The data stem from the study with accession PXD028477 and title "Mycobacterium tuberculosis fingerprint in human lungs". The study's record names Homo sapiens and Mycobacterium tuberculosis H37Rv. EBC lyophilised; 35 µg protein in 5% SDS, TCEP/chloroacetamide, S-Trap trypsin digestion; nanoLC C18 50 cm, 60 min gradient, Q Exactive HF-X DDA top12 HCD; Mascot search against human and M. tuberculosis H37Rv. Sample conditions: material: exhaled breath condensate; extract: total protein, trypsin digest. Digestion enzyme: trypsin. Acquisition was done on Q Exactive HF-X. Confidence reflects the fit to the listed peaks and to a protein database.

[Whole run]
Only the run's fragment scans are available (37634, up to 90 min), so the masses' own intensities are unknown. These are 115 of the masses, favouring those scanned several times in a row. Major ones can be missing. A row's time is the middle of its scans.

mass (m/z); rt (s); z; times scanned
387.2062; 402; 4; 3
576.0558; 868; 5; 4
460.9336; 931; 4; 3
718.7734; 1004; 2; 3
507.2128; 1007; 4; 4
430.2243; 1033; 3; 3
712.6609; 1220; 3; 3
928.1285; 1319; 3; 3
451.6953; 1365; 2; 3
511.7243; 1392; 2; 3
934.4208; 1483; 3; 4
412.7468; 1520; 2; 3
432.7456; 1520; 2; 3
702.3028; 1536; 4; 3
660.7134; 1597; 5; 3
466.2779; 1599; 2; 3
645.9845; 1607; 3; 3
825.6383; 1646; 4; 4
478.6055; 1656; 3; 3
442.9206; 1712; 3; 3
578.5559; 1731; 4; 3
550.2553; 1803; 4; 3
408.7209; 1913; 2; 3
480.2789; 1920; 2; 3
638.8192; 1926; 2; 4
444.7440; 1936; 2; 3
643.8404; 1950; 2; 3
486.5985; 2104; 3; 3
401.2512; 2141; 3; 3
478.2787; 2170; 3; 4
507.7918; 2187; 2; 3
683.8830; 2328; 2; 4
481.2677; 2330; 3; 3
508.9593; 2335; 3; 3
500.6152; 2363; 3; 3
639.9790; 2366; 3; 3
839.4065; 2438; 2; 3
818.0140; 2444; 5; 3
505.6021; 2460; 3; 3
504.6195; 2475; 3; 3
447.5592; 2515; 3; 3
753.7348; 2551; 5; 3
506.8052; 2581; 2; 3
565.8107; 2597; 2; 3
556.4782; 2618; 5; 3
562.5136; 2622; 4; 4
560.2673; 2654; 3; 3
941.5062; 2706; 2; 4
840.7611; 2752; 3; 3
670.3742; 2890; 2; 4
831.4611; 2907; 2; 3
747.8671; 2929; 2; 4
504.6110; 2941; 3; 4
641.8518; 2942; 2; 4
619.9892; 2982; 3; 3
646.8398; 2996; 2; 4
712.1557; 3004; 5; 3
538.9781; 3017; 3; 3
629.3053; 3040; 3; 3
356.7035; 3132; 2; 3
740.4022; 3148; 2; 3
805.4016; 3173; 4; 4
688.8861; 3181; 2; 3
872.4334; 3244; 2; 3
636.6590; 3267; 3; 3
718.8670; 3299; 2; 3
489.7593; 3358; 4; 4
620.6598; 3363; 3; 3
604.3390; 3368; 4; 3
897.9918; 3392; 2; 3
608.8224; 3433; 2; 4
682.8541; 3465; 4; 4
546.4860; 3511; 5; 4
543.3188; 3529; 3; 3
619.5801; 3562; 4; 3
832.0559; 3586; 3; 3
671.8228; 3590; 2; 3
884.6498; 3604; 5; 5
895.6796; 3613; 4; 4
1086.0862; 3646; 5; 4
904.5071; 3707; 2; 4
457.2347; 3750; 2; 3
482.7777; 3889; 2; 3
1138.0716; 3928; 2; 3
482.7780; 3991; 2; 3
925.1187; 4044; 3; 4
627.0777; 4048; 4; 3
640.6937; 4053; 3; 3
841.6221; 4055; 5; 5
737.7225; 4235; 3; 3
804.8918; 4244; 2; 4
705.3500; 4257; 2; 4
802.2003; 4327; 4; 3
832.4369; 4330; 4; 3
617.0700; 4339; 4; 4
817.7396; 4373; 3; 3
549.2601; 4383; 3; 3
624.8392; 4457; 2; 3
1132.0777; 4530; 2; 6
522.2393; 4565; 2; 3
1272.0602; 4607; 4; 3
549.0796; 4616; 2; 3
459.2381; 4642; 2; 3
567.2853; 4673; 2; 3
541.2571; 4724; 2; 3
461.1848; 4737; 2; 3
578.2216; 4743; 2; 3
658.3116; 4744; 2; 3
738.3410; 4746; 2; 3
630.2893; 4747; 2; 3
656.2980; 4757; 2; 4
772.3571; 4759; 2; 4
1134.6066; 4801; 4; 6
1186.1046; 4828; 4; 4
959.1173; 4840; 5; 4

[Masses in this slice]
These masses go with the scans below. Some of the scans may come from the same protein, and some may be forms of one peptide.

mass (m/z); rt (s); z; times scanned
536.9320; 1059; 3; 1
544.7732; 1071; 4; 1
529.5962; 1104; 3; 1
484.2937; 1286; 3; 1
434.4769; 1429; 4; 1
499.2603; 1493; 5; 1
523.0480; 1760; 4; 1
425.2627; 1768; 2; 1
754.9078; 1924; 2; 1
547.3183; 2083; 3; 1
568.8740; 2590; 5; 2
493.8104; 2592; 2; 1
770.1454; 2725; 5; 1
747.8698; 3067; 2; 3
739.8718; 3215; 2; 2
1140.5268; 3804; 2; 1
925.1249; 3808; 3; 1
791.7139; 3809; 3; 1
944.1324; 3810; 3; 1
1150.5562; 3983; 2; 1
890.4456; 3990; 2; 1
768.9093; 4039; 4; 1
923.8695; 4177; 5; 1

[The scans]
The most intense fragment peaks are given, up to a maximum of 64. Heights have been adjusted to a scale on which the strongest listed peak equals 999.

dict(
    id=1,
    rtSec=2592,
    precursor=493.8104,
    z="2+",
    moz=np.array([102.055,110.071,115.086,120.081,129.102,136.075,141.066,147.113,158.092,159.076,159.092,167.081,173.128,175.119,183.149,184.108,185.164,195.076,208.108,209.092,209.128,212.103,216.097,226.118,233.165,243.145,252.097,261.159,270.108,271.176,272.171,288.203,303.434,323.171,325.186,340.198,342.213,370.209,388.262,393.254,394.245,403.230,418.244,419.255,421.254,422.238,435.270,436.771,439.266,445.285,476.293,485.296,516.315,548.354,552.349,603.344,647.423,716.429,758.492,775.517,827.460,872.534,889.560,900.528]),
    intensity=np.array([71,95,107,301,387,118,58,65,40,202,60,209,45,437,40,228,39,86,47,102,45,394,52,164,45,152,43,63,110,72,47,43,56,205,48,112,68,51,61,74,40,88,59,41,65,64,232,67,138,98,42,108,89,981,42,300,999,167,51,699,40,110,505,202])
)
Sequence: KNPIVFIR (high, 85%); KNPVIFIR (very low, 10%)
The order of two neighbouring residues is in doubt.
Assignments for the first candidate: 647.423 is y_5+ | 175.119 is y_1+ | 120.081 is immonium F | 435.270 is y_3+ | 323.171 is b_3-NH3+ | 226.118 is b_2-NH3+ | 243.145 is b_2+ | 340.198 is b_3+ | 485.296 is precursor-NH3++ | 271.176 is y_2-NH3+ | 421.254 is y_7-NH3++ | 418.244 is y_3-NH3+ | 325.186 is int. NPI | 288.203 is y_2+ | 552.349 is b_5+ | 158.092 is y_1-NH3+

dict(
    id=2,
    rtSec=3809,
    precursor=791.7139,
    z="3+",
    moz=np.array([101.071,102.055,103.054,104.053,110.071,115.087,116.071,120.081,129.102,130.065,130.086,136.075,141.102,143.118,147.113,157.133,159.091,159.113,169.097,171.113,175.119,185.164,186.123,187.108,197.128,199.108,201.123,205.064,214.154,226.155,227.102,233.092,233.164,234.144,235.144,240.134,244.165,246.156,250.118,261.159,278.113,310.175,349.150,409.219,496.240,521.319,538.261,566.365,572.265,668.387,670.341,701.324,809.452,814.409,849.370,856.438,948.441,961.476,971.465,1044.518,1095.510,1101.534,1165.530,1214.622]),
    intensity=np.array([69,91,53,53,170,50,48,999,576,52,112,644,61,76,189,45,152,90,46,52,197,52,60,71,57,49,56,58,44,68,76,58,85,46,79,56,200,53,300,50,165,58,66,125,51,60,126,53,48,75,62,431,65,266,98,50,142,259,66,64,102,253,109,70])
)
Sequence: NYAEAK(cam)DVFLGM(ox)FLYEYAR (low, 60%); NYAEAKD(cam)VFLGM(ox)FLYEYAR (very low, 5%); NYAE(cam)AKDVFLGM(ox)FLYEYAR (very low, 5%)
The doubt is over which residue is modified.
Assignments for the first candidate: 120.081 is immonium F | 136.075 is immonium Y | 701.324 is y_5+ | 250.118 is a_2+ | 814.409 is y_6+ | 961.476 is y_7+ | 1101.534 is y_9-CH4SO+ | 175.119 is y_1+ | 278.113 is b_2+ | 948.441 is b_8+ | 538.261 is y_4+ | 409.219 is y_3+ | 1165.530 is y_9+ | 1095.510 is b_9+ | 849.370 is b_7+ | 102.055 is immonium E | 233.164 is int. FL-CO | 143.118 is int. LG-CO | 1214.622 is y_10-CH4SO+ | 349.150 is b_3+ | 1044.518 is y_8-CH4SO+ | 205.064 is int. GM(ox) | 104.053 is immonium M | 246.156 is y_2+ | 171.113 is int. LG | 261.159 is int. FL

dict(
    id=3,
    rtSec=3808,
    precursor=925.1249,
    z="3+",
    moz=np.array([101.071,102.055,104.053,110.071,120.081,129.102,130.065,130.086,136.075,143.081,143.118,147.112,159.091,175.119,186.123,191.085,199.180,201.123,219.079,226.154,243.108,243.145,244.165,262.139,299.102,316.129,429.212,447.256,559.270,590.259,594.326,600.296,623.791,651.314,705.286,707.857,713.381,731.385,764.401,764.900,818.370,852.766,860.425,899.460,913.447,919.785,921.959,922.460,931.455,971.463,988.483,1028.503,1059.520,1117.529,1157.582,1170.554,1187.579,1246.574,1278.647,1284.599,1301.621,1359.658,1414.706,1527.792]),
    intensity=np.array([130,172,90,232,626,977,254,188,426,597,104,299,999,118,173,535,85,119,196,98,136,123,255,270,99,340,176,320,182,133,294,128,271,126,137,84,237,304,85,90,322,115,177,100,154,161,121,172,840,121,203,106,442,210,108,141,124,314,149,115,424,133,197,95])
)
Sequence: SMGGKEDLIWELLNQAQEHFGKDK (very high, 99%)
Assignments: 159.091 is immonium W | 129.102 is y_1-H2O+ | 931.455 is b_9+ | 120.081 is immonium F | 191.085 is a_2+ | 1059.520 is y_9+ | 1301.621 is y_11+ | 316.129 is int. WE | 818.370 is b_8+ | 447.256 is y_4+ | 1246.574 is b_11+ | 731.385 is y_6+ | 147.112 is y_1+ | 594.326 is y_5+ | 623.791 is b_11++ | 262.139 is y_2+ | 110.071 is immonium H | 1117.529 is b_10+ | 988.483 is y_8+ | 1414.706 is y_12+ | 219.079 is b_2+ | 130.086 is y_1-NH3+ | 559.270 is b_10++ | 860.425 is y_7+ | 429.212 is int. IWE | 186.123 is int. GK | 922.460 is y_15++ 13C | 102.055 is immonium E | 913.447 is b_9-H2O+ | 1170.554 is y_10-NH3+ | 705.286 is b_7+ | 243.108 is int. NQ | 590.259 is b_6+ | 1359.658 is b_12+ | 101.071 is immonium Q | 651.314 is y_11++ | 1187.579 is y_10+ | 243.145 is int. GGK | 921.959 is y_15++ | 971.463 is y_8-NH3+ | 1284.599 is y_11-NH3+ | 1527.792 is y_13+ | 104.053 is immonium M | 764.900 is y_13++ 13C | 764.401 is y_13++ | 707.857 is y_12++

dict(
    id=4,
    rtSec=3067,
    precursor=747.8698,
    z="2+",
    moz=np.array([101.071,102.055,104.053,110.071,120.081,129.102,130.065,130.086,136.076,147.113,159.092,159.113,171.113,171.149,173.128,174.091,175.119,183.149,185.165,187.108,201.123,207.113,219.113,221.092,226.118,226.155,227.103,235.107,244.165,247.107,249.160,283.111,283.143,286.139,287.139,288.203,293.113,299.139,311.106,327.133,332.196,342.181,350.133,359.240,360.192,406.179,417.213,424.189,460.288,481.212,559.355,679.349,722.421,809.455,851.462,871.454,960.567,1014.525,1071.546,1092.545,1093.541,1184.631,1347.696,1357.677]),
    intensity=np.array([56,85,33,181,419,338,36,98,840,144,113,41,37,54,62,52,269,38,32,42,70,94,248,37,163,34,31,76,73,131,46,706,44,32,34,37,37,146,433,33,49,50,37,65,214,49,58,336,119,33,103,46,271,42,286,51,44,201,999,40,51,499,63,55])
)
Sequence: M(ox)YLGYEYVTAIR (very high, 99%)
Assignments: 1071.546 is y_9+ | 136.076 is immonium Y | 283.111 is a_2+ | 1184.631 is y_10+ | 311.106 is b_2+ | 424.189 is b_3+ | 851.462 is y_7+ | 722.421 is y_6+ | 175.119 is y_1+ | 360.192 is b_3-CH4SO+ | 1014.525 is y_8+ | 247.107 is b_2-CH4SO+ | 460.288 is y_4+ | 559.355 is y_5+ | 102.055 is immonium E | 201.123 is int. VT | 359.240 is y_3+ | 1347.696 is y_11+ | 173.128 is int. VT-CO | 417.213 is b_4-CH4SO+ | 406.179 is b_3-H2O+ | 221.092 is int. GY | 171.113 is int. LG | 350.133 is int. GYE | 288.203 is y_2+ | 293.113 is int. YE | 481.212 is b_4+ | 104.053 is immonium M

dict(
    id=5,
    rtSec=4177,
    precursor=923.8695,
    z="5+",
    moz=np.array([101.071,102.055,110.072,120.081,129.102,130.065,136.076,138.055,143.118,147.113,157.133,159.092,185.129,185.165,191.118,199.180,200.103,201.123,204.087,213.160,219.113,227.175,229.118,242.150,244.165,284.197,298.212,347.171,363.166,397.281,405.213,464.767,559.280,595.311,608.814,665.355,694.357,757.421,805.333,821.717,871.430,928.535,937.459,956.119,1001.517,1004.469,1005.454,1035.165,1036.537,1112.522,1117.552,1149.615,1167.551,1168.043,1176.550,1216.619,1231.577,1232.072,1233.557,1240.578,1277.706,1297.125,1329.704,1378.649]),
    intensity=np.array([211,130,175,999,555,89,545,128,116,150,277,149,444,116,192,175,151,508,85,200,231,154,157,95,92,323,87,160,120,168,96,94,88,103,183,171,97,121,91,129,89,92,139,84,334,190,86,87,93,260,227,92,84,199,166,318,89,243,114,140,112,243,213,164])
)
Sequence: DLGEENFKALVLIAFAQYLQQC(cys)PFEDHVKLVNEVTEFAK (high, 90%)
Assignments: 120.081 is immonium F | 129.102 is y_1-H2O+ | 136.076 is immonium Y | 201.123 is a_2+ | 185.129 is int. AL | 1001.517 is y_17++ | 284.197 is int. ALV | 1216.619 is b_11+ | 157.133 is int. AL-CO | 1112.522 is y_18++ | 1297.125 is y_21++ | 1232.072 is y_20-NH3++ | 219.113 is int. AF | 1117.552 is b_10+ | 1329.704 is b_12+ | 101.071 is immonium Q | 213.160 is int. LV | 1168.043 is y_19-NH3++ | 191.118 is int. AF-CO | 1004.469 is b_9+ | 608.814 is b_11++ | 110.072 is immonium H | 199.180 is int. LI-CO | 665.355 is b_12++ | 397.281 is int. ALVL | 1176.550 is y_19++ | 1378.649 is y_22++ | 347.171 is int. FAQ | 229.118 is b_2+ | 227.175 is int. LI | 200.103 is int. AQ | 147.113 is y_1+ | 1240.578 is y_20++ | 937.459 is y_8+ | 102.055 is immonium E | 757.421 is b_14++ | 363.166 is int. AQY | 185.165 is int. LV-CO | 1277.706 is y_11+ | 595.311 is y_5+ | 405.213 is int. QYL | 242.150 is int. LQ | 1036.537 is y_9+ | 1149.615 is y_10+ | 805.333 is b_7+ | 1231.577 is y_20-H2O++ | 559.280 is b_10++ | 298.212 is int. LIA | 1167.551 is y_19-H2O++

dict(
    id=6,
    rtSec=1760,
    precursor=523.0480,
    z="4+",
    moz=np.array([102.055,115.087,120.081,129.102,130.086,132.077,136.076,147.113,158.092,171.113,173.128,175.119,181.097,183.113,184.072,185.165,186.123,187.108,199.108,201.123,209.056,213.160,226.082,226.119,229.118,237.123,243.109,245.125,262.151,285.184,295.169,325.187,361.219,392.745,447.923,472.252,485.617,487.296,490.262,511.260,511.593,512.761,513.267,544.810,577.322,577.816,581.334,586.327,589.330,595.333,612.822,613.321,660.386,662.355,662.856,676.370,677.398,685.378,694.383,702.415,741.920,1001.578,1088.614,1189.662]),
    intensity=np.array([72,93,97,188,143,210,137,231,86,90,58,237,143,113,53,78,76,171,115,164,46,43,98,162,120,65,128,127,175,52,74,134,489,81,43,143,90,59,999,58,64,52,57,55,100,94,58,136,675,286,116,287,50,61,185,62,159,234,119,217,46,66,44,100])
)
Sequence: YTKK(cam)VPQVSTPTLVEVSR (very low, 35%); YTK(cam)KVPQVSTPTLVEVSR (very low, 35%)
The doubt is over which residue is modified.
Assignments for the first candidate: 490.262 is y_4+ | 589.330 is y_5+ | 361.219 is y_3+ | 595.333 is b_10++ | 175.119 is y_1+ | 702.415 is y_6+ | 262.151 is y_2+ | 187.108 is int. VS | 201.123 is int. VE-CO | 226.119 is int. PQ | 677.398 is b_5+ | 181.097 is int. TP-H2O | 472.252 is y_4-H2O+ | 136.076 is immonium Y | 586.327 is b_10-H2O++ | 325.187 is int. VPQ | 245.125 is y_2-NH3+ | 229.118 is int. VE | 694.383 is b_12++ | 199.108 is int. TP | 1189.662 is b_10+ | 171.113 is int. TP-CO | 158.092 is y_1-NH3+ | 185.165 is int. LV-CO | 295.169 is y_5++ | 102.055 is immonium E | 1001.578 is b_8+ | 237.123 is a_2+ | 513.267 is int. PQVST | 544.810 is b_9++ | 741.920 is b_13-H2O++ | 1088.614 is b_9+ | 213.160 is int. LV

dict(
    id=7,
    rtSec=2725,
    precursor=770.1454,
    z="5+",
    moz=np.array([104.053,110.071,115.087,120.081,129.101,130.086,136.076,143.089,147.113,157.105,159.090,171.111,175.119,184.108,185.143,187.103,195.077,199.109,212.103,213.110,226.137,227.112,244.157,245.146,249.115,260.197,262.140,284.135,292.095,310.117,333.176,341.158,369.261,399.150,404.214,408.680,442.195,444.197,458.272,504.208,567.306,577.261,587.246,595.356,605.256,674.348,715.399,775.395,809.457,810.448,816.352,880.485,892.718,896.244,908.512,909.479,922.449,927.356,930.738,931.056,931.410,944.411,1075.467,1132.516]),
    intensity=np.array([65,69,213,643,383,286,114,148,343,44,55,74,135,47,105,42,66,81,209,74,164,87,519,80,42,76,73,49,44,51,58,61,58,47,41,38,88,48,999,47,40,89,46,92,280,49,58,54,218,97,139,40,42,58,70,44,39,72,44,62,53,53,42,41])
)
Sequence: TPENYPNAGLTM(ox)NYCRNPDADKGPWCFTTDPSVR (moderate, 65%); TPENYPNAGLTMNYCRNPDADKGPW(ox)CFTTDPSVR (very low, 15%)
The doubt is over which residue is modified.
Assignments for the first candidate: 458.272 is y_4+ | 120.081 is immonium F | 605.256 is b_5+ | 816.352 is b_7+ | 175.119 is y_1+ | 136.076 is immonium Y | 577.261 is a_5+ | 442.195 is b_4+ | 199.109 is b_2+ | 171.111 is a_2+ | 104.053 is immonium M | 159.090 is immonium W | 775.395 is y_7+ | 944.411 is b_9+ | 674.348 is y_6+ | 504.208 is int. PENY | 399.150 is int. PDAD | 587.246 is b_5-H2O+ | 930.738 is y_24+++ | 1075.467 is b_19-H2O++

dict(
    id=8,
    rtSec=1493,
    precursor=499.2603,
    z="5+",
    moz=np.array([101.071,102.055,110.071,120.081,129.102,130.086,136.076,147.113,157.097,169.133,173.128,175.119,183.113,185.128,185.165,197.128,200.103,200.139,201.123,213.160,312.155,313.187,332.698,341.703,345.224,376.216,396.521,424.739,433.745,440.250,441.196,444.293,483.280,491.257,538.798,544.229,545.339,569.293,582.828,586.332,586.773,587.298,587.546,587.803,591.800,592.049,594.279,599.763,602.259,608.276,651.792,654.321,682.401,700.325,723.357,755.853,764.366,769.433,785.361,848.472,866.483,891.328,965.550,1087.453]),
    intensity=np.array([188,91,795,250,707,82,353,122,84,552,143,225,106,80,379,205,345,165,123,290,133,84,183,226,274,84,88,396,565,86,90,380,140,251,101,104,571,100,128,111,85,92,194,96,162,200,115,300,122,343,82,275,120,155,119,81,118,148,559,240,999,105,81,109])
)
Sequence: KPVDEYKDCHLAQVPSHTVVAR (very high, 99%)
Assignments: 866.483 is y_8+ | 110.071 is immonium H | 545.339 is y_5+ | 433.745 is y_8++ | 169.133 is int. PV-CO | 424.739 is y_8-H2O++ | 444.293 is y_4+ | 136.076 is immonium Y | 200.103 is int. AQ | 608.276 is b_10++ | 599.763 is b_10-NH3++ | 345.224 is y_3+ | 848.472 is y_8-H2O+ | 341.703 is y_6++ | 175.119 is y_1+ | 197.128 is int. PV | 101.071 is immonium Q | 332.698 is y_6-H2O++ | 769.433 is y_7+ | 173.128 is int. TV-CO | 483.280 is y_9++ | 312.155 is int. PVD | 582.828 is y_11++ | 201.123 is int. TV | 682.401 is y_6+ | 723.357 is y_19+++ | 764.366 is b_13++ | 183.113 is int. TV-H2O | 538.798 is y_10-NH3++ | 569.293 is b_5+ | 102.055 is immonium E | 441.196 is int. PVDE | 440.250 is b_4+ | 313.187 is int. LAQ | 376.216 is y_7-H2O++ | 965.550 is y_9+ | 755.853 is b_13-NH3++ | 185.128 is int. LA

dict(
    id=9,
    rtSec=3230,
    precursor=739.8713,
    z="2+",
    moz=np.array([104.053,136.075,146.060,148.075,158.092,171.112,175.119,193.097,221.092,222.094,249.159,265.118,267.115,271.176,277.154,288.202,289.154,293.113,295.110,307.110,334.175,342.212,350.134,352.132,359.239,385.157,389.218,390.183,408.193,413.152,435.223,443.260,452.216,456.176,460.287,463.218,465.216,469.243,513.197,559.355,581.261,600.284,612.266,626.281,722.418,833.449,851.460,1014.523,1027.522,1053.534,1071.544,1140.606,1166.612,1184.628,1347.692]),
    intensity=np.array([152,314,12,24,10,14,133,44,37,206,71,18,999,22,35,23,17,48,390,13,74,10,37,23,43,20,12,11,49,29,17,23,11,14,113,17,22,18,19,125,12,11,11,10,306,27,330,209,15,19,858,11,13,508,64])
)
Against scan 4, the neutral mass is about 16.00 Da lighter. The peaks in common include that scan's y_4+, y_5+, y_6+, y_7+, y_8+, y_9+, y_10+ and y_11+. Shifted by that mass: that scan's b_2+ to 295.110, b_3+ to 408.193, b_4+ to 465.216.
Sequence: MYLGYEYVTAIR (very high, 99%)
Assignments: 267.115 is a_2+ | 1071.544 is y_9+ | 1184.628 is y_10+ | 295.110 is b_2+ | 851.460 is y_7+ | 136.075 is immonium Y | 722.418 is y_6+ | 1014.523 is y_8+ | 104.053 is immonium M | 175.119 is y_1+ | 559.355 is y_5+ | 460.287 is y_4+ | 334.175 is int. YLG | 249.159 is int. YL-CO | 1347.692 is y_11+ | 408.193 is b_3+ | 293.113 is int. YE | 193.097 is int. GY-CO | 359.239 is y_3+ | 350.134 is int. GYE | 221.092 is int. GY | 277.154 is int. YL | 833.449 is y_7-H2O+ | 443.260 is y_4-NH3+ | 288.202 is y_2+ | 271.176 is y_2-NH3+ | 465.216 is b_4+ | 1053.534 is y_9-H2O+ | 513.197 is int. GYEY | 265.118 is int. YE-CO | 435.223 is int. YVTA | 463.218 is int. LGYE | 171.112 is int. LG | 456.176 is int. YEY | 1166.612 is y_10-H2O+ | 390.183 is b_3-H2O+ | 342.212 is y_3-NH3+ | 158.092 is y_1-NH3+

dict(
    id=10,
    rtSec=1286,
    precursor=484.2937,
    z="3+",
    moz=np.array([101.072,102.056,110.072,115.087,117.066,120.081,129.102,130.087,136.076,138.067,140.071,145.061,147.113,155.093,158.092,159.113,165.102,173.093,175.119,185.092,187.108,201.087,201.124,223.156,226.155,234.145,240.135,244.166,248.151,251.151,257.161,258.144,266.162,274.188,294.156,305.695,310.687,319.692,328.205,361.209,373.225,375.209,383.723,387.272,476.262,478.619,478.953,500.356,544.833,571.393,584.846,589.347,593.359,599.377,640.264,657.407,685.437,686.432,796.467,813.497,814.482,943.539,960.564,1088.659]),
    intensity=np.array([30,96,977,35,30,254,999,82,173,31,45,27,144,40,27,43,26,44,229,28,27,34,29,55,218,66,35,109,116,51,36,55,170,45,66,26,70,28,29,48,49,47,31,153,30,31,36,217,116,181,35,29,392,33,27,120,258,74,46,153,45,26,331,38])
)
Sequence: LLAAVPEADALLVR (high, 90%)
Assignments: 175.119 is y_1+ | 500.356 is y_4+ | 571.393 is y_5+ | 387.272 is y_3+ | 102.056 is immonium E | 274.188 is y_2+ | 257.161 is y_2-NH3+ | 478.953 is precursor-NH3+++ 13C | 478.619 is precursor-NH3+++ | 158.092 is y_1-NH3+

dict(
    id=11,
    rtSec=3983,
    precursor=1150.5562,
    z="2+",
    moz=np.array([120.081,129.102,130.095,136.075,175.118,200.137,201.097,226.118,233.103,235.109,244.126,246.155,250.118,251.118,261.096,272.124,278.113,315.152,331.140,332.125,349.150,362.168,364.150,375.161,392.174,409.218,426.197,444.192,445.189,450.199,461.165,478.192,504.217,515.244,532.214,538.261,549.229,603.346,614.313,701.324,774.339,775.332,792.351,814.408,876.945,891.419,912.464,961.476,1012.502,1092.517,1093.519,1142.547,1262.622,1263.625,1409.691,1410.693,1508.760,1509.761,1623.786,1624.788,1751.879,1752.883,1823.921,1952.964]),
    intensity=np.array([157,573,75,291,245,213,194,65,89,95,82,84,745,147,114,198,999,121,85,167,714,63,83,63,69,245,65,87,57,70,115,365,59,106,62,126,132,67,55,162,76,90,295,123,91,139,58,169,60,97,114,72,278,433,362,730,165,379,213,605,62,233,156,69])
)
Sequence: NYAEAKDVFLGMFLYEYAR (very high, 99%)
Assignments: 278.113 is b_2+ | 250.118 is a_2+ | 349.150 is b_3+ | 478.192 is b_4+ | 1409.691 is y_11+ | 792.351 is b_7+ | 136.075 is immonium Y | 1262.622 is y_10+ | 409.218 is y_3+ | 175.118 is y_1+ | 200.137 is int. AK | 1623.786 is y_13+ | 272.124 is int. AEA | 961.476 is y_7+ | 332.125 is b_3-NH3+ | 1508.760 is y_12+ | 701.324 is y_5+ | 120.081 is immonium F | 891.419 is b_8+ | 549.229 is b_5+ | 538.261 is y_4+ | 814.408 is y_6+ | 461.165 is b_4-NH3+ | 1093.519 is y_8+ 13C | 1092.517 is y_8+ | 235.109 is int. YA | 331.140 is b_3-H2O+ | 246.155 is y_2+ | 364.150 is int. YAE | 774.339 is b_7-H2O+ | 450.199 is a_4+ | 362.168 is int. DVF | 1751.879 is y_14+

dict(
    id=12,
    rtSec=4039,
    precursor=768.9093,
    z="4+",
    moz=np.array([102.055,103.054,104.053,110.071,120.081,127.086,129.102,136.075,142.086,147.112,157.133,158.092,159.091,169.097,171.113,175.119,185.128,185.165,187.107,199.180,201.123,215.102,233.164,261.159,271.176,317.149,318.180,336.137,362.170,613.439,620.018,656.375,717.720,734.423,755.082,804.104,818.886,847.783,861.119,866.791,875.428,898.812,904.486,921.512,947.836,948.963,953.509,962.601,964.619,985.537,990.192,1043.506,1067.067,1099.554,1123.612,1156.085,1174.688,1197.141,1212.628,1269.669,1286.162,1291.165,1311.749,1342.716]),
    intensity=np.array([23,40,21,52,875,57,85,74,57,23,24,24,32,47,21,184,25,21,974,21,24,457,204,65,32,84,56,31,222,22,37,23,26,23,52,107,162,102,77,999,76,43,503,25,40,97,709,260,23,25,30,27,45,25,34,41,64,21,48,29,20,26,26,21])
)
Sequence: DVFLGMFLYEYARRHPDYSVVLLLR (very high, 99%)
Assignments: 866.791 is y_21+++ | 187.107 is a_2+ | 120.081 is immonium F | 953.509 is y_23+++ | 904.486 is y_22+++ | 215.102 is b_2+ | 962.601 is y_8+ | 362.170 is b_3+ | 233.164 is int. FL-CO | 175.119 is y_1+ | 804.104 is y_19+++ | 847.783 is y_20+++ | 136.075 is immonium Y | 261.159 is int. FL | 1174.688 is y_10+ | 318.180 is int. FLG | 755.082 is y_18+++ | 110.071 is immonium H | 1067.067 is y_17-NH3++ | 620.018 is y_15+++ | 1123.612 is y_18-NH3++ | 271.176 is y_2-NH3+ | 336.137 is int. GMF | 1311.749 is y_11+ | 1291.165 is y_21-NH3++ | 985.537 is y_16-NH3++ | 158.092 is y_1-NH3+ | 102.055 is immonium E | 656.375 is y_11++ | 734.423 is y_12++ | 613.439 is y_5+ | 104.053 is immonium M | 1197.141 is y_19-NH3++ | 171.113 is int. LG

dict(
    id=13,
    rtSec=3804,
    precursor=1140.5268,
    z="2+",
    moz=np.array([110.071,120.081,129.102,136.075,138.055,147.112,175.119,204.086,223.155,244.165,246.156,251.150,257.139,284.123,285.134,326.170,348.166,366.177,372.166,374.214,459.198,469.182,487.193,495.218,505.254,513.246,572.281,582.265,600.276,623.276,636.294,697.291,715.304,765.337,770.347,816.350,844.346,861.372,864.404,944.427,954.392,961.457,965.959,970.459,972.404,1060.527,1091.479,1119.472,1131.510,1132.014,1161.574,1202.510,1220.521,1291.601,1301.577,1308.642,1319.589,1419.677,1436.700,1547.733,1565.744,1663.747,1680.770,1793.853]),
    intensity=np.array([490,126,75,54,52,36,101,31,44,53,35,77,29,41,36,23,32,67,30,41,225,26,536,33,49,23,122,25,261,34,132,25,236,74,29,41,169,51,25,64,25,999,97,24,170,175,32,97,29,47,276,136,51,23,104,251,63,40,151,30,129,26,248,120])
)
Sequence: DSFHLDEQFTVPVEMMQAR (very high, 99%)
Assignments: 961.457 is y_8+ | 487.193 is b_4+ | 110.071 is immonium H | 1161.574 is y_10+ | 600.276 is b_5+ | 1308.642 is y_11+ | 1680.770 is y_14+ | 715.304 is b_6+ | 459.198 is a_4+ | 1060.527 is y_9+ | 972.404 is b_8+ | 844.346 is b_7+ | 1436.700 is y_12+ | 1202.510 is b_10-H2O+ | 636.294 is y_5+ | 1565.744 is y_13+ | 120.081 is immonium F | 572.281 is y_10-H2O++ | 1793.853 is y_15+ | 1301.577 is b_11-H2O+ | 175.119 is y_1+ | 1119.472 is b_9+ | 965.959 is y_16++ | 251.150 is int. HL | 765.337 is y_6+ | 366.177 is int. HLD | 944.427 is y_8-NH3+ | 1319.589 is b_11+ | 1220.521 is b_10+ | 505.254 is y_4+ | 1132.014 is precursor-NH3++ | 223.155 is int. HL-CO | 374.214 is y_3+ | 816.350 is a_7+ | 1419.677 is y_12-NH3+ | 285.134 is int. FH | 246.156 is y_2+ | 495.218 is int. HLDE | 1091.479 is a_9+ | 372.166 is int. SFH | 1547.733 is y_13-H2O+ | 1131.510 is precursor-H2O++ | 257.139 is int. FH-CO | 469.182 is b_4-H2O+ | 1663.747 is y_14-NH3+ | 582.265 is b_5-H2O+ | 954.392 is b_8-H2O+ | 864.404 is y_7+ | 697.291 is b_6-H2O+ | 513.246 is int. FHLD | 1291.601 is a_11+ | 326.170 is int. PVE

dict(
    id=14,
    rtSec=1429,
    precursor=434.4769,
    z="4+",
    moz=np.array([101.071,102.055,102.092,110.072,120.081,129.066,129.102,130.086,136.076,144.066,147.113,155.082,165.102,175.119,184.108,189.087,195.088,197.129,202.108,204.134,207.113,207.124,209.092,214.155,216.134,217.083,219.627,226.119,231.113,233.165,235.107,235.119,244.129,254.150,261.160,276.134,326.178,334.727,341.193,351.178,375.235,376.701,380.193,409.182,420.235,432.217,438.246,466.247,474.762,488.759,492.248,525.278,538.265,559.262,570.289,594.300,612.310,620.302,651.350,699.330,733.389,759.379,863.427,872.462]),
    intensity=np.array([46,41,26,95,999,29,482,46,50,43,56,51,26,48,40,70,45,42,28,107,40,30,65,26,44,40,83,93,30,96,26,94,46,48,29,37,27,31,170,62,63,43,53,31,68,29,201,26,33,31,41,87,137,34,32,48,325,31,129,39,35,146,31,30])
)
Sequence: DKSKEFQLFSSPHGK (very high, 99%)
Assignments: 120.081 is immonium F | 129.102 is y_1-H2O+ | 612.310 is y_6+ | 438.246 is y_4+ | 341.193 is y_3+ | 759.379 is y_7+ | 204.134 is y_2+ | 233.165 is int. LF-CO | 110.072 is immonium H | 235.119 is int. PH | 226.119 is b_2-H2O+ | 525.278 is y_5+ | 219.627 is y_4++ | 420.235 is y_4-H2O+ | 147.113 is y_1+ | 380.193 is y_7++ | 594.300 is y_6-H2O+ | 244.129 is b_2+ | 101.071 is immonium Q | 130.086 is y_1-NH3+ | 195.088 is int. HG | 216.134 is a_2+ | 492.248 is y_9-NH3++ | 102.055 is immonium E | 207.113 is int. FS-CO | 276.134 is int. FQ | 570.289 is b_5-H2O+ | 488.759 is b_8++ | 863.427 is b_7+ | 409.182 is int. SSPH | 207.124 is int. PH-CO | 872.462 is y_8+ | 261.160 is int. LF | 432.217 is b_7++ | 326.178 is b_8+++ | 235.107 is int. FS

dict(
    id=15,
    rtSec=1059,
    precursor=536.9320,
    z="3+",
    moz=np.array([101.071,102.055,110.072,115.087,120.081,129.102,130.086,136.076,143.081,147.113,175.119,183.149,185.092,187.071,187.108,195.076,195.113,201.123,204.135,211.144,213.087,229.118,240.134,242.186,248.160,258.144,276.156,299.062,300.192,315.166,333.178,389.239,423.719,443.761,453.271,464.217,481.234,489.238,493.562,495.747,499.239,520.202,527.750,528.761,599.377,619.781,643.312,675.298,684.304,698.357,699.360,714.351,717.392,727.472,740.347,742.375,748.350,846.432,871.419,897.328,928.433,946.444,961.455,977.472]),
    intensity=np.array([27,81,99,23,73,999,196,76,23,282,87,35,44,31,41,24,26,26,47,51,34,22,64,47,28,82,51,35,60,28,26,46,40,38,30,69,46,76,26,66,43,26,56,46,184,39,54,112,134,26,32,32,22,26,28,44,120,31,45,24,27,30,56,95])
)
Sequence: LKEC(cys)C(cam)EKPLLEK (high, 85%)
Assignments: 129.102 is y_1-H2O+ | 147.113 is y_1+ | 130.086 is y_1-NH3+ | 599.377 is y_5+ | 684.304 is y_10++ | 748.350 is y_11++ | 675.298 is y_10-H2O++ | 258.144 is y_2-H2O+ | 102.055 is immonium E | 300.192 is y_5++ | 276.156 is y_2+ | 242.186 is b_2+ | 389.239 is y_3+ | 499.239 is y_11+++ | 619.781 is y_9++ | 453.271 is int. PLLE | 727.472 is y_6+

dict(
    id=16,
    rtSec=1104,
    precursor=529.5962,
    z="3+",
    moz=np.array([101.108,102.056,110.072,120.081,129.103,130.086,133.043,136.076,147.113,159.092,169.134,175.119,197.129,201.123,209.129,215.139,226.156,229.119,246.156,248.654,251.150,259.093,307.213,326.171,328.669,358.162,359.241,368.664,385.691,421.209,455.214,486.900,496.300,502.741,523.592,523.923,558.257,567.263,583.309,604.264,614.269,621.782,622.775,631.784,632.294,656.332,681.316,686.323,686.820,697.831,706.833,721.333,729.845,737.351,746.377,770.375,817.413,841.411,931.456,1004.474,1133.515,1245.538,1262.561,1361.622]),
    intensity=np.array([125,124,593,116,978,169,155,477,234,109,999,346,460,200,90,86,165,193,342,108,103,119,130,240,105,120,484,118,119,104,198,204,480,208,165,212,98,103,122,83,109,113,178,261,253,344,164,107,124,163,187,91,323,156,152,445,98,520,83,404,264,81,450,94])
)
Sequence: KPVEEYANC(cam)HLAR (very high, 99%)
Assignments: 169.134 is int. PV-CO | 110.072 is immonium H | 841.411 is y_7+ | 359.241 is y_3+ | 496.300 is y_4+ | 136.076 is immonium Y | 197.129 is int. PV | 1262.561 is y_10+ | 770.375 is y_6+ | 1004.474 is y_8+ | 175.119 is y_1+ | 656.332 is y_5+ | 246.156 is y_2+ | 729.845 is y_12++ | 1133.515 is y_9+ | 631.784 is y_10++ | 326.171 is int. PVE | 523.923 is precursor-NH3+++ | 502.741 is y_8++ | 486.900 is y_12+++ | 201.123 is int. VE-CO | 455.214 is int. PVEE | 229.119 is int. VE | 706.833 is b_12++ | 622.775 is y_10-H2O++ | 226.156 is b_2+ | 523.592 is precursor-H2O+++ | 681.316 is y_11++ | 697.831 is b_12-H2O++ | 133.043 is immonium C(cam) | 746.377 is b_6+ | 307.213 is b_3-H2O+ | 101.108 is a_1+ | 102.056 is immonium E | 583.309 is b_5+ | 358.162 is int. VEE | 385.691 is y_6++ | 259.093 is int. EE | 248.654 is y_4++ | 328.669 is y_5++ | 421.209 is y_7++ | 567.263 is y_9++ | 251.150 is int. HL | 558.257 is y_9-H2O++ | 817.413 is b_7+ | 1361.622 is y_11+ | 721.333 is y_12-NH3++ | 209.129 is b_2-NH3+ | 931.456 is b_8+ | 1245.538 is y_10-NH3+

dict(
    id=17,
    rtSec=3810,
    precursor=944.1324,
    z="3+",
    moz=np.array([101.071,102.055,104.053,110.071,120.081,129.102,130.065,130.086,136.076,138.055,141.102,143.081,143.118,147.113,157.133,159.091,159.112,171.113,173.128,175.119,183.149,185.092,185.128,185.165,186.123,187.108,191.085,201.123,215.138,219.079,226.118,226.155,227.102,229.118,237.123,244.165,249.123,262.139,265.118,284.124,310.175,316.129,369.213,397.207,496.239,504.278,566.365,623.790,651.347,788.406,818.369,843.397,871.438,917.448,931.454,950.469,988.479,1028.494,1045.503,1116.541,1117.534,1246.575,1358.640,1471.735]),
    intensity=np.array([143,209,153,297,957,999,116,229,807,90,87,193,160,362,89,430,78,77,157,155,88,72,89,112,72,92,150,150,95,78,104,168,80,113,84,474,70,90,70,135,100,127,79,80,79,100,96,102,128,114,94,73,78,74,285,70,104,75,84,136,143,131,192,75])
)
Against scan 3, this peptide measures about 57.02 Da heavier. Recurring here: that scan's b_2+, b_8+, b_9+, b_10+, b_11+, b_11++, y_1+ and y_2+. Shifted by that mass: that scan's y_4+ to 504.278, y_5+ to 651.347, y_6+ to 788.406, y_7+ to 917.448, y_8+ to 1045.503.
Sequence: SMGGKEDLIWELLNQAQEHFGK(cam)DK (moderate, 70%)
Assignments: 129.102 is y_1-H2O+ | 120.081 is immonium F | 159.091 is immonium W | 147.113 is y_1+ | 110.071 is immonium H | 931.454 is b_9+ | 130.086 is y_1-NH3+ | 102.055 is immonium E | 1358.640 is y_11+ | 104.053 is immonium M | 201.123 is int. DL-CO | 191.085 is a_2+ | 1117.534 is b_10+ | 101.071 is immonium Q | 1116.541 is y_9+ | 1246.575 is b_11+ | 651.347 is y_5+ | 316.129 is int. WE | 788.406 is y_6+ | 229.118 is int. DL | 623.790 is b_11++ | 504.278 is y_4+ | 818.369 is b_8+ | 262.139 is y_2+ | 1045.503 is y_8+ | 871.438 is y_22+++ | 219.079 is b_2+ | 1471.735 is y_12+ | 917.448 is y_7+ | 186.123 is int. GK | 950.469 is y_15++

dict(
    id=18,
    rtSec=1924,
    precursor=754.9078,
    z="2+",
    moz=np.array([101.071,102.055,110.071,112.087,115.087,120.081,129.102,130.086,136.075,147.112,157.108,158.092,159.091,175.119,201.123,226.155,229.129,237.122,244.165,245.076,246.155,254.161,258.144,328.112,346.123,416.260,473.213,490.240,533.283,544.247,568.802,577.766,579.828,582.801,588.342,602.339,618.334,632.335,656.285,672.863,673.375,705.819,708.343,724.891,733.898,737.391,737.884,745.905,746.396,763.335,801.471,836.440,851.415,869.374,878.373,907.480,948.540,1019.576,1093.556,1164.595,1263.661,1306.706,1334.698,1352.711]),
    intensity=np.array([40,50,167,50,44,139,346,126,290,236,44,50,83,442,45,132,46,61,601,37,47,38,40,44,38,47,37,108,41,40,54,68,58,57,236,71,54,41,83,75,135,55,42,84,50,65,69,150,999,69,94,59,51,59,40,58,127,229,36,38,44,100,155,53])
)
Sequence: FGERAFKAWAVAR (very high, 99%)
Assignments: 746.396 is precursor-NH3++ | 175.119 is y_1+ | 588.342 is y_10++ | 1019.576 is y_9+ | 1334.698 is b_12+ | 745.905 is precursor-H2O++ | 120.081 is immonium F | 673.375 is y_6+ | 948.540 is y_8+ | 490.240 is b_4+ | 1306.706 is a_12+ | 801.471 is y_7+ | 159.091 is immonium W | 672.863 is y_12-NH3++ | 602.339 is y_5+ | 836.440 is b_7+ | 579.828 is y_10-NH3++ | 907.480 is b_8+ | 582.801 is b_10++ | 158.092 is y_1-NH3+ | 102.055 is immonium E | 112.087 is immonium R-NH3 | 246.155 is y_2+ | 416.260 is y_4+ | 229.129 is y_2-NH3+ | 1263.661 is b_11+ | 157.108 is y_1-H2O+ | 708.343 is b_6+ | 632.335 is b_11++ | 533.283 is int. FKAW | 544.247 is b_5-NH3+ | 1164.595 is b_10+ | 473.213 is b_4-NH3+ | 1093.556 is b_9+

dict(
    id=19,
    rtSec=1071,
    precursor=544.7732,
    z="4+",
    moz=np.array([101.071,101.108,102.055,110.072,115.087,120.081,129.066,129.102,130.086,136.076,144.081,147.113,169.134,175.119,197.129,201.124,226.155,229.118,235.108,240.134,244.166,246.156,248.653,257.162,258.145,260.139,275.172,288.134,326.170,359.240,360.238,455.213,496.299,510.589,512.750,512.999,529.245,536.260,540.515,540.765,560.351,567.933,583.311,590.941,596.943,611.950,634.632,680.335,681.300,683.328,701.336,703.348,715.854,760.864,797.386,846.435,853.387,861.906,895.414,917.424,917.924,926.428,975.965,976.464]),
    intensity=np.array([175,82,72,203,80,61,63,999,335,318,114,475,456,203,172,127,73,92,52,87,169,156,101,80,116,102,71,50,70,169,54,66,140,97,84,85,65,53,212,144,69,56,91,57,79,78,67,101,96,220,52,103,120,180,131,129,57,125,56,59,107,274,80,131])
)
Against scan 16, this peptide measures about 589.30 Da heavier. The peaks in common include scan 16's b_2+ and b_5+. Moved by the same mass, divided by the ion's charge: that scan's y_6++ to 680.335 (y_12++ here), y_7++ to 715.854 (y_13++ here), y_8++ to 797.386 (y_14++ here), y_9++ to 861.906 (y_15++ here), y_10++ to 926.428 (y_16++ here).
Sequence: KPVEEYANC(cam)HLARAPNHAV (high, 90%)
Assignments: 136.076 is immonium Y | 926.428 is y_16++ | 683.328 is y_18+++ | 540.515 is precursor-NH3++++ | 110.072 is immonium H | 540.765 is precursor-NH3++++ 13C | 797.386 is y_14++ | 976.464 is y_17++ 13C | 861.906 is y_15++ | 715.854 is y_13++ | 680.335 is y_12++ | 583.311 is b_5+ | 512.999 is y_18++++ 13C | 512.750 is y_18++++ | 101.108 is a_1+ | 975.965 is y_17++ | 226.155 is b_2+ | 102.055 is immonium E | 326.170 is int. PVE | 455.213 is int. PVEE | 853.387 is y_15-NH3++

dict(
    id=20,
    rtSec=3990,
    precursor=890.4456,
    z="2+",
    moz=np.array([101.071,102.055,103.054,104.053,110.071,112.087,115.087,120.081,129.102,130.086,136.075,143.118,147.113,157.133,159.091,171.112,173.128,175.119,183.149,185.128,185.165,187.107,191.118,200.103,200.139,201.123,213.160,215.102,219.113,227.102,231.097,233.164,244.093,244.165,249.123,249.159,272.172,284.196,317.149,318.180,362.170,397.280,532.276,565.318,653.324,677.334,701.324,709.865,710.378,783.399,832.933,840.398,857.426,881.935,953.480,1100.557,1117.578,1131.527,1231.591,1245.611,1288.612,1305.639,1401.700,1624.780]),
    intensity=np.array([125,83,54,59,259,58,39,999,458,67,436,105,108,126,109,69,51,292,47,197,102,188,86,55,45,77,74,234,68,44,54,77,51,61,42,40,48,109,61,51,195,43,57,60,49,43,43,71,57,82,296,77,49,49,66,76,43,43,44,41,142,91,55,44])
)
Compared with scan 12, the neutral mass is about 1292.73 Da lighter. The peaks in common include scan 12's b_2+, b_3+ and y_1+.
Sequence: DVFLGMFLYEYARR (very high, 99%)
Assignments: 120.081 is immonium F | 136.075 is immonium Y | 832.933 is y_13++ | 175.119 is y_1+ | 215.102 is b_2+ | 362.170 is b_3+ | 187.107 is a_2+ | 1288.612 is y_10-NH3+ | 143.118 is int. LG-CO | 1305.639 is y_10+ | 102.055 is immonium E | 783.399 is y_12++ | 840.398 is y_6-NH3+ | 1100.557 is y_8-NH3+ | 709.865 is y_11++ | 171.112 is int. LG | 953.480 is y_7-NH3+ | 565.318 is y_4+ | 104.053 is immonium M | 112.087 is immonium R-NH3 | 532.276 is b_5+ | 1401.700 is y_11-NH3+ | 318.180 is int. FLG | 653.324 is y_10++ | 881.935 is precursor-NH3++ | 857.426 is y_6+ | 1231.591 is y_9-NH3+ | 677.334 is y_5-NH3+ | 1117.578 is y_8+

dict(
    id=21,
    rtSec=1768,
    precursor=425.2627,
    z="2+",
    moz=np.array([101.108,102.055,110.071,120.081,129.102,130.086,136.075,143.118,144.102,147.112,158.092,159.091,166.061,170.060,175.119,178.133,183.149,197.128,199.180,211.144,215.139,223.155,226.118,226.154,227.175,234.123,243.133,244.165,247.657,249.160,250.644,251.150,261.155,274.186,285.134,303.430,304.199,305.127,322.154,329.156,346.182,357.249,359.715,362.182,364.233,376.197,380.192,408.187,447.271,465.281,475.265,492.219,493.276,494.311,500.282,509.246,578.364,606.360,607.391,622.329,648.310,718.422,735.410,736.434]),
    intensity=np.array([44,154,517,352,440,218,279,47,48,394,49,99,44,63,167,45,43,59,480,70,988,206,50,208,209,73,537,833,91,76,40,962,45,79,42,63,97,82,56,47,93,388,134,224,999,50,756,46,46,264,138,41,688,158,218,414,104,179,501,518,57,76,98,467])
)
Sequence: LELHLPK (very high, 99%)
Assignments: 364.233 is int. LHL | 215.139 is a_2+ | 251.150 is int. LH | 244.165 is y_2+ | 380.192 is int. ELH | 493.276 is b_4+ | 243.133 is b_2+ | 110.071 is immonium H | 607.391 is y_5+ | 736.434 is y_6+ | 129.102 is y_1-H2O+ | 147.112 is y_1+ | 357.249 is y_3+ | 465.281 is a_4+ | 362.182 is int. ELH-H2O | 130.086 is y_1-NH3+ | 226.154 is y_2-H2O+ | 223.155 is int. LH-CO | 606.360 is b_5+ | 494.311 is y_4+ | 102.055 is immonium E | 475.265 is b_4-H2O+ | 359.715 is y_6-H2O++ | 578.364 is a_5+ | 304.199 is y_5++ | 247.657 is y_4++ | 718.422 is y_6-H2O+ | 211.144 is int. LP | 101.108 is immonium K | 183.149 is int. LP-CO

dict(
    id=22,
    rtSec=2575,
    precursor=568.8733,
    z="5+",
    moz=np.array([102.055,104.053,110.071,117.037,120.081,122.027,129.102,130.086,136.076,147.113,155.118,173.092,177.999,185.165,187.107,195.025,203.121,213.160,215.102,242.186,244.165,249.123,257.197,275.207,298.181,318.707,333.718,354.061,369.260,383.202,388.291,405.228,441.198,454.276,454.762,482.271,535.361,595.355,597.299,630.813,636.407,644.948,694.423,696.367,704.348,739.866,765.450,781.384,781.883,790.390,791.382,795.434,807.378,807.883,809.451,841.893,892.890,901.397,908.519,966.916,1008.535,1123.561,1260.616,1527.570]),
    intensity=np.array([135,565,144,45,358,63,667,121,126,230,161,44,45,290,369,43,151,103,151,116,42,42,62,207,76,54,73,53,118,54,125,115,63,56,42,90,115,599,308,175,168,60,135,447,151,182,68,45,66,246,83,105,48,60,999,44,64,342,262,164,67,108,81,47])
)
Sequence: LVRPEVDVMC(cys)TAFHDNEETFLKK (high, 90%)
Assignments: 809.451 is b_7+ | 129.102 is y_1-H2O+ | 595.355 is b_5+ | 104.053 is immonium M | 187.107 is int. VD-CO | 120.081 is immonium F | 901.397 is y_14++ | 185.165 is a_2+ | 908.519 is b_8+ | 790.390 is y_13++ | 147.113 is y_1+ | 275.207 is y_2+ | 739.866 is y_12++ | 630.813 is y_10++ | 636.407 is y_5+ | 966.916 is y_15++ | 704.348 is y_11++ | 215.102 is int. VD | 110.071 is immonium H | 694.423 is b_6+ | 102.055 is immonium E | 388.291 is y_3+ | 130.086 is y_1-NH3+ | 369.260 is b_3+ | 242.186 is int. LK | 405.228 is b_7++ | 535.361 is y_4+ | 1123.561 is y_9+ | 213.160 is b_2+ | 482.271 is int. VRPE | 1260.616 is y_10+ | 298.181 is b_5++ | 765.450 is y_6+ | 1008.535 is y_8+ | 781.883 is y_13-NH3++ | 892.890 is y_14-NH3++ | 441.198 is int. PEVD | 257.197 is y_2-H2O+ | 644.948 is y_15+++ | 318.707 is y_5++ | 383.202 is int. RPE | 354.061 is int. MC(cys) | 781.384 is y_13-H2O++ | 173.092 is int. TA | 454.762 is b_8++ | 249.123 is int. TF

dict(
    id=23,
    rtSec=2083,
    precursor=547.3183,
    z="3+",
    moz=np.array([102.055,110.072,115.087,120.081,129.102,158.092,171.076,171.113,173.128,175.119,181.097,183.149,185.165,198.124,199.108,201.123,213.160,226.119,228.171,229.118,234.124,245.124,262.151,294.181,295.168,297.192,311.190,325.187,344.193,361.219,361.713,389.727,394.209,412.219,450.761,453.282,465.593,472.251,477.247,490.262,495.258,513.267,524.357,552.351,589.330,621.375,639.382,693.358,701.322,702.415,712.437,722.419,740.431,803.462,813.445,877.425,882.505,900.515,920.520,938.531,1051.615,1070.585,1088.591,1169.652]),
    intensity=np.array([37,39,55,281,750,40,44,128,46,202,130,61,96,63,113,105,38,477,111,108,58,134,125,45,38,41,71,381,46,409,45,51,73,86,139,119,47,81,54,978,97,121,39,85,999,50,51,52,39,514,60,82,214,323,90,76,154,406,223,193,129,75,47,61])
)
Sequence: KVPQVSTPTLVEVSR (very high, 99%)
Assignments: 589.330 is y_5+ | 490.262 is y_4+ | 702.415 is y_6+ | 226.119 is int. PQ | 361.219 is y_3+ | 900.515 is y_8+ | 325.187 is int. VPQ | 803.462 is y_7+ | 920.520 is b_9-H2O+ | 740.431 is b_7+ | 175.119 is y_1+ | 938.531 is b_9+ | 882.505 is y_8-H2O+ | 450.761 is y_8++ | 245.124 is y_2-NH3+ | 181.097 is int. TP-H2O | 1051.615 is b_10+ | 171.113 is int. TP-CO | 262.151 is y_2+ | 513.267 is int. PQVST | 453.282 is b_4+ | 199.108 is int. TP | 228.171 is b_2+ | 229.118 is int. VE | 201.123 is int. VE-CO | 185.165 is int. LV-CO | 412.219 is int. PQVS | 552.351 is b_5+ | 722.419 is b_7-H2O+ | 472.251 is y_4-H2O+ | 1070.585 is y_10-H2O+ | 311.190 is b_6-H2O++ | 198.124 is int. PQ-CO | 1169.652 is y_11-H2O+ | 712.437 is a_7+ | 639.382 is b_6+ | 621.375 is b_6-H2O+ | 1088.591 is y_10+ | 344.193 is y_3-NH3+ | 361.713 is b_7-H2O++ | 158.092 is y_1-NH3+ | 524.357 is a_5+ | 213.160 is int. LV | 295.168 is y_5++ | 102.055 is immonium E

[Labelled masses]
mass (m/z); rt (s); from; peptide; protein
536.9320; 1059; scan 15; LKEC(cys)C(cam)EKPLLEK; ALB
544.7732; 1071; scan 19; KPVEEYANC(cam)HLARAPNHAV; TF
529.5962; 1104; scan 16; KPVEEYANC(cam)HLAR; TF
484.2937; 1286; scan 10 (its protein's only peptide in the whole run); LLAAVPEADALLVR; serA (rests on one peptide)
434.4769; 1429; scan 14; DKSKEFQLFSSPHGK; TF
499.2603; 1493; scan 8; KPVDEYKDCHLAQVPSHTVVAR; TF
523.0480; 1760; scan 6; YTKK(cam)VPQVSTPTLVEVSR (only a guess); ALB, if the peptide is right
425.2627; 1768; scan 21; LELHLPK; SERPINA4
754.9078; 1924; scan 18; FGERAFKAWAVAR; ALB
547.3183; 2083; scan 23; KVPQVSTPTLVEVSR; ALB
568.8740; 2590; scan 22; LVRPEVDVMC(cys)TAFHDNEETFLKK; ALB
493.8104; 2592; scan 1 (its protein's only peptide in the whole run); KNPIVFIR; SLC1A7 (rests on one peptide)
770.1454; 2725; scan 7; TPENYPNAGLTM(ox)NYCRNPDADKGPWCFTTDPSVR (uncertain); PLG, if the peptide is right
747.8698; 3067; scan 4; M(ox)YLGYEYVTAIR; TF
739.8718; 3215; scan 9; MYLGYEYVTAIR; TF
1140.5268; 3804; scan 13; DSFHLDEQFTVPVEMMQAR; SERPINF2
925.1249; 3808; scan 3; SMGGKEDLIWELLNQAQEHFGKDK; TF
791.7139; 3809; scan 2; NYAEAK(cam)DVFLGM(ox)FLYEYAR (uncertain); ALB, if the peptide is right
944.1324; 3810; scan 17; SMGGKEDLIWELLNQAQEHFGK(cam)DK (uncertain); TF, if the peptide is right
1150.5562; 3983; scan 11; NYAEAKDVFLGMFLYEYAR; ALB
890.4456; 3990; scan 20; DVFLGMFLYEYARR; ALB
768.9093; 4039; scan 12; DVFLGMFLYEYARRHPDYSVVLLLR; ALB
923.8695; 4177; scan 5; DLGEENFKALVLIAFAQYLQQC(cys)PFEDHVKLVNEVTEFAK; ALB

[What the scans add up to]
- Scans 3, 4, 8, 9, 14, 16 and 19: 6 peptides of Serotransferrin (TF, P02787). These scans cover residues 252-310, 332-343 and 588-606 of its 698 residues. Scan 17 may belong here too.
- Scans 5, 11, 12, 15, 18, 20, 22 and 23: 8 peptides of Albumin (ALB, P02768). These scans cover residues 37-75, 139-161, 230-242, 299-310, 342-372 and 438-452 of its 609 residues. Scans 2 and 6 may belong here too.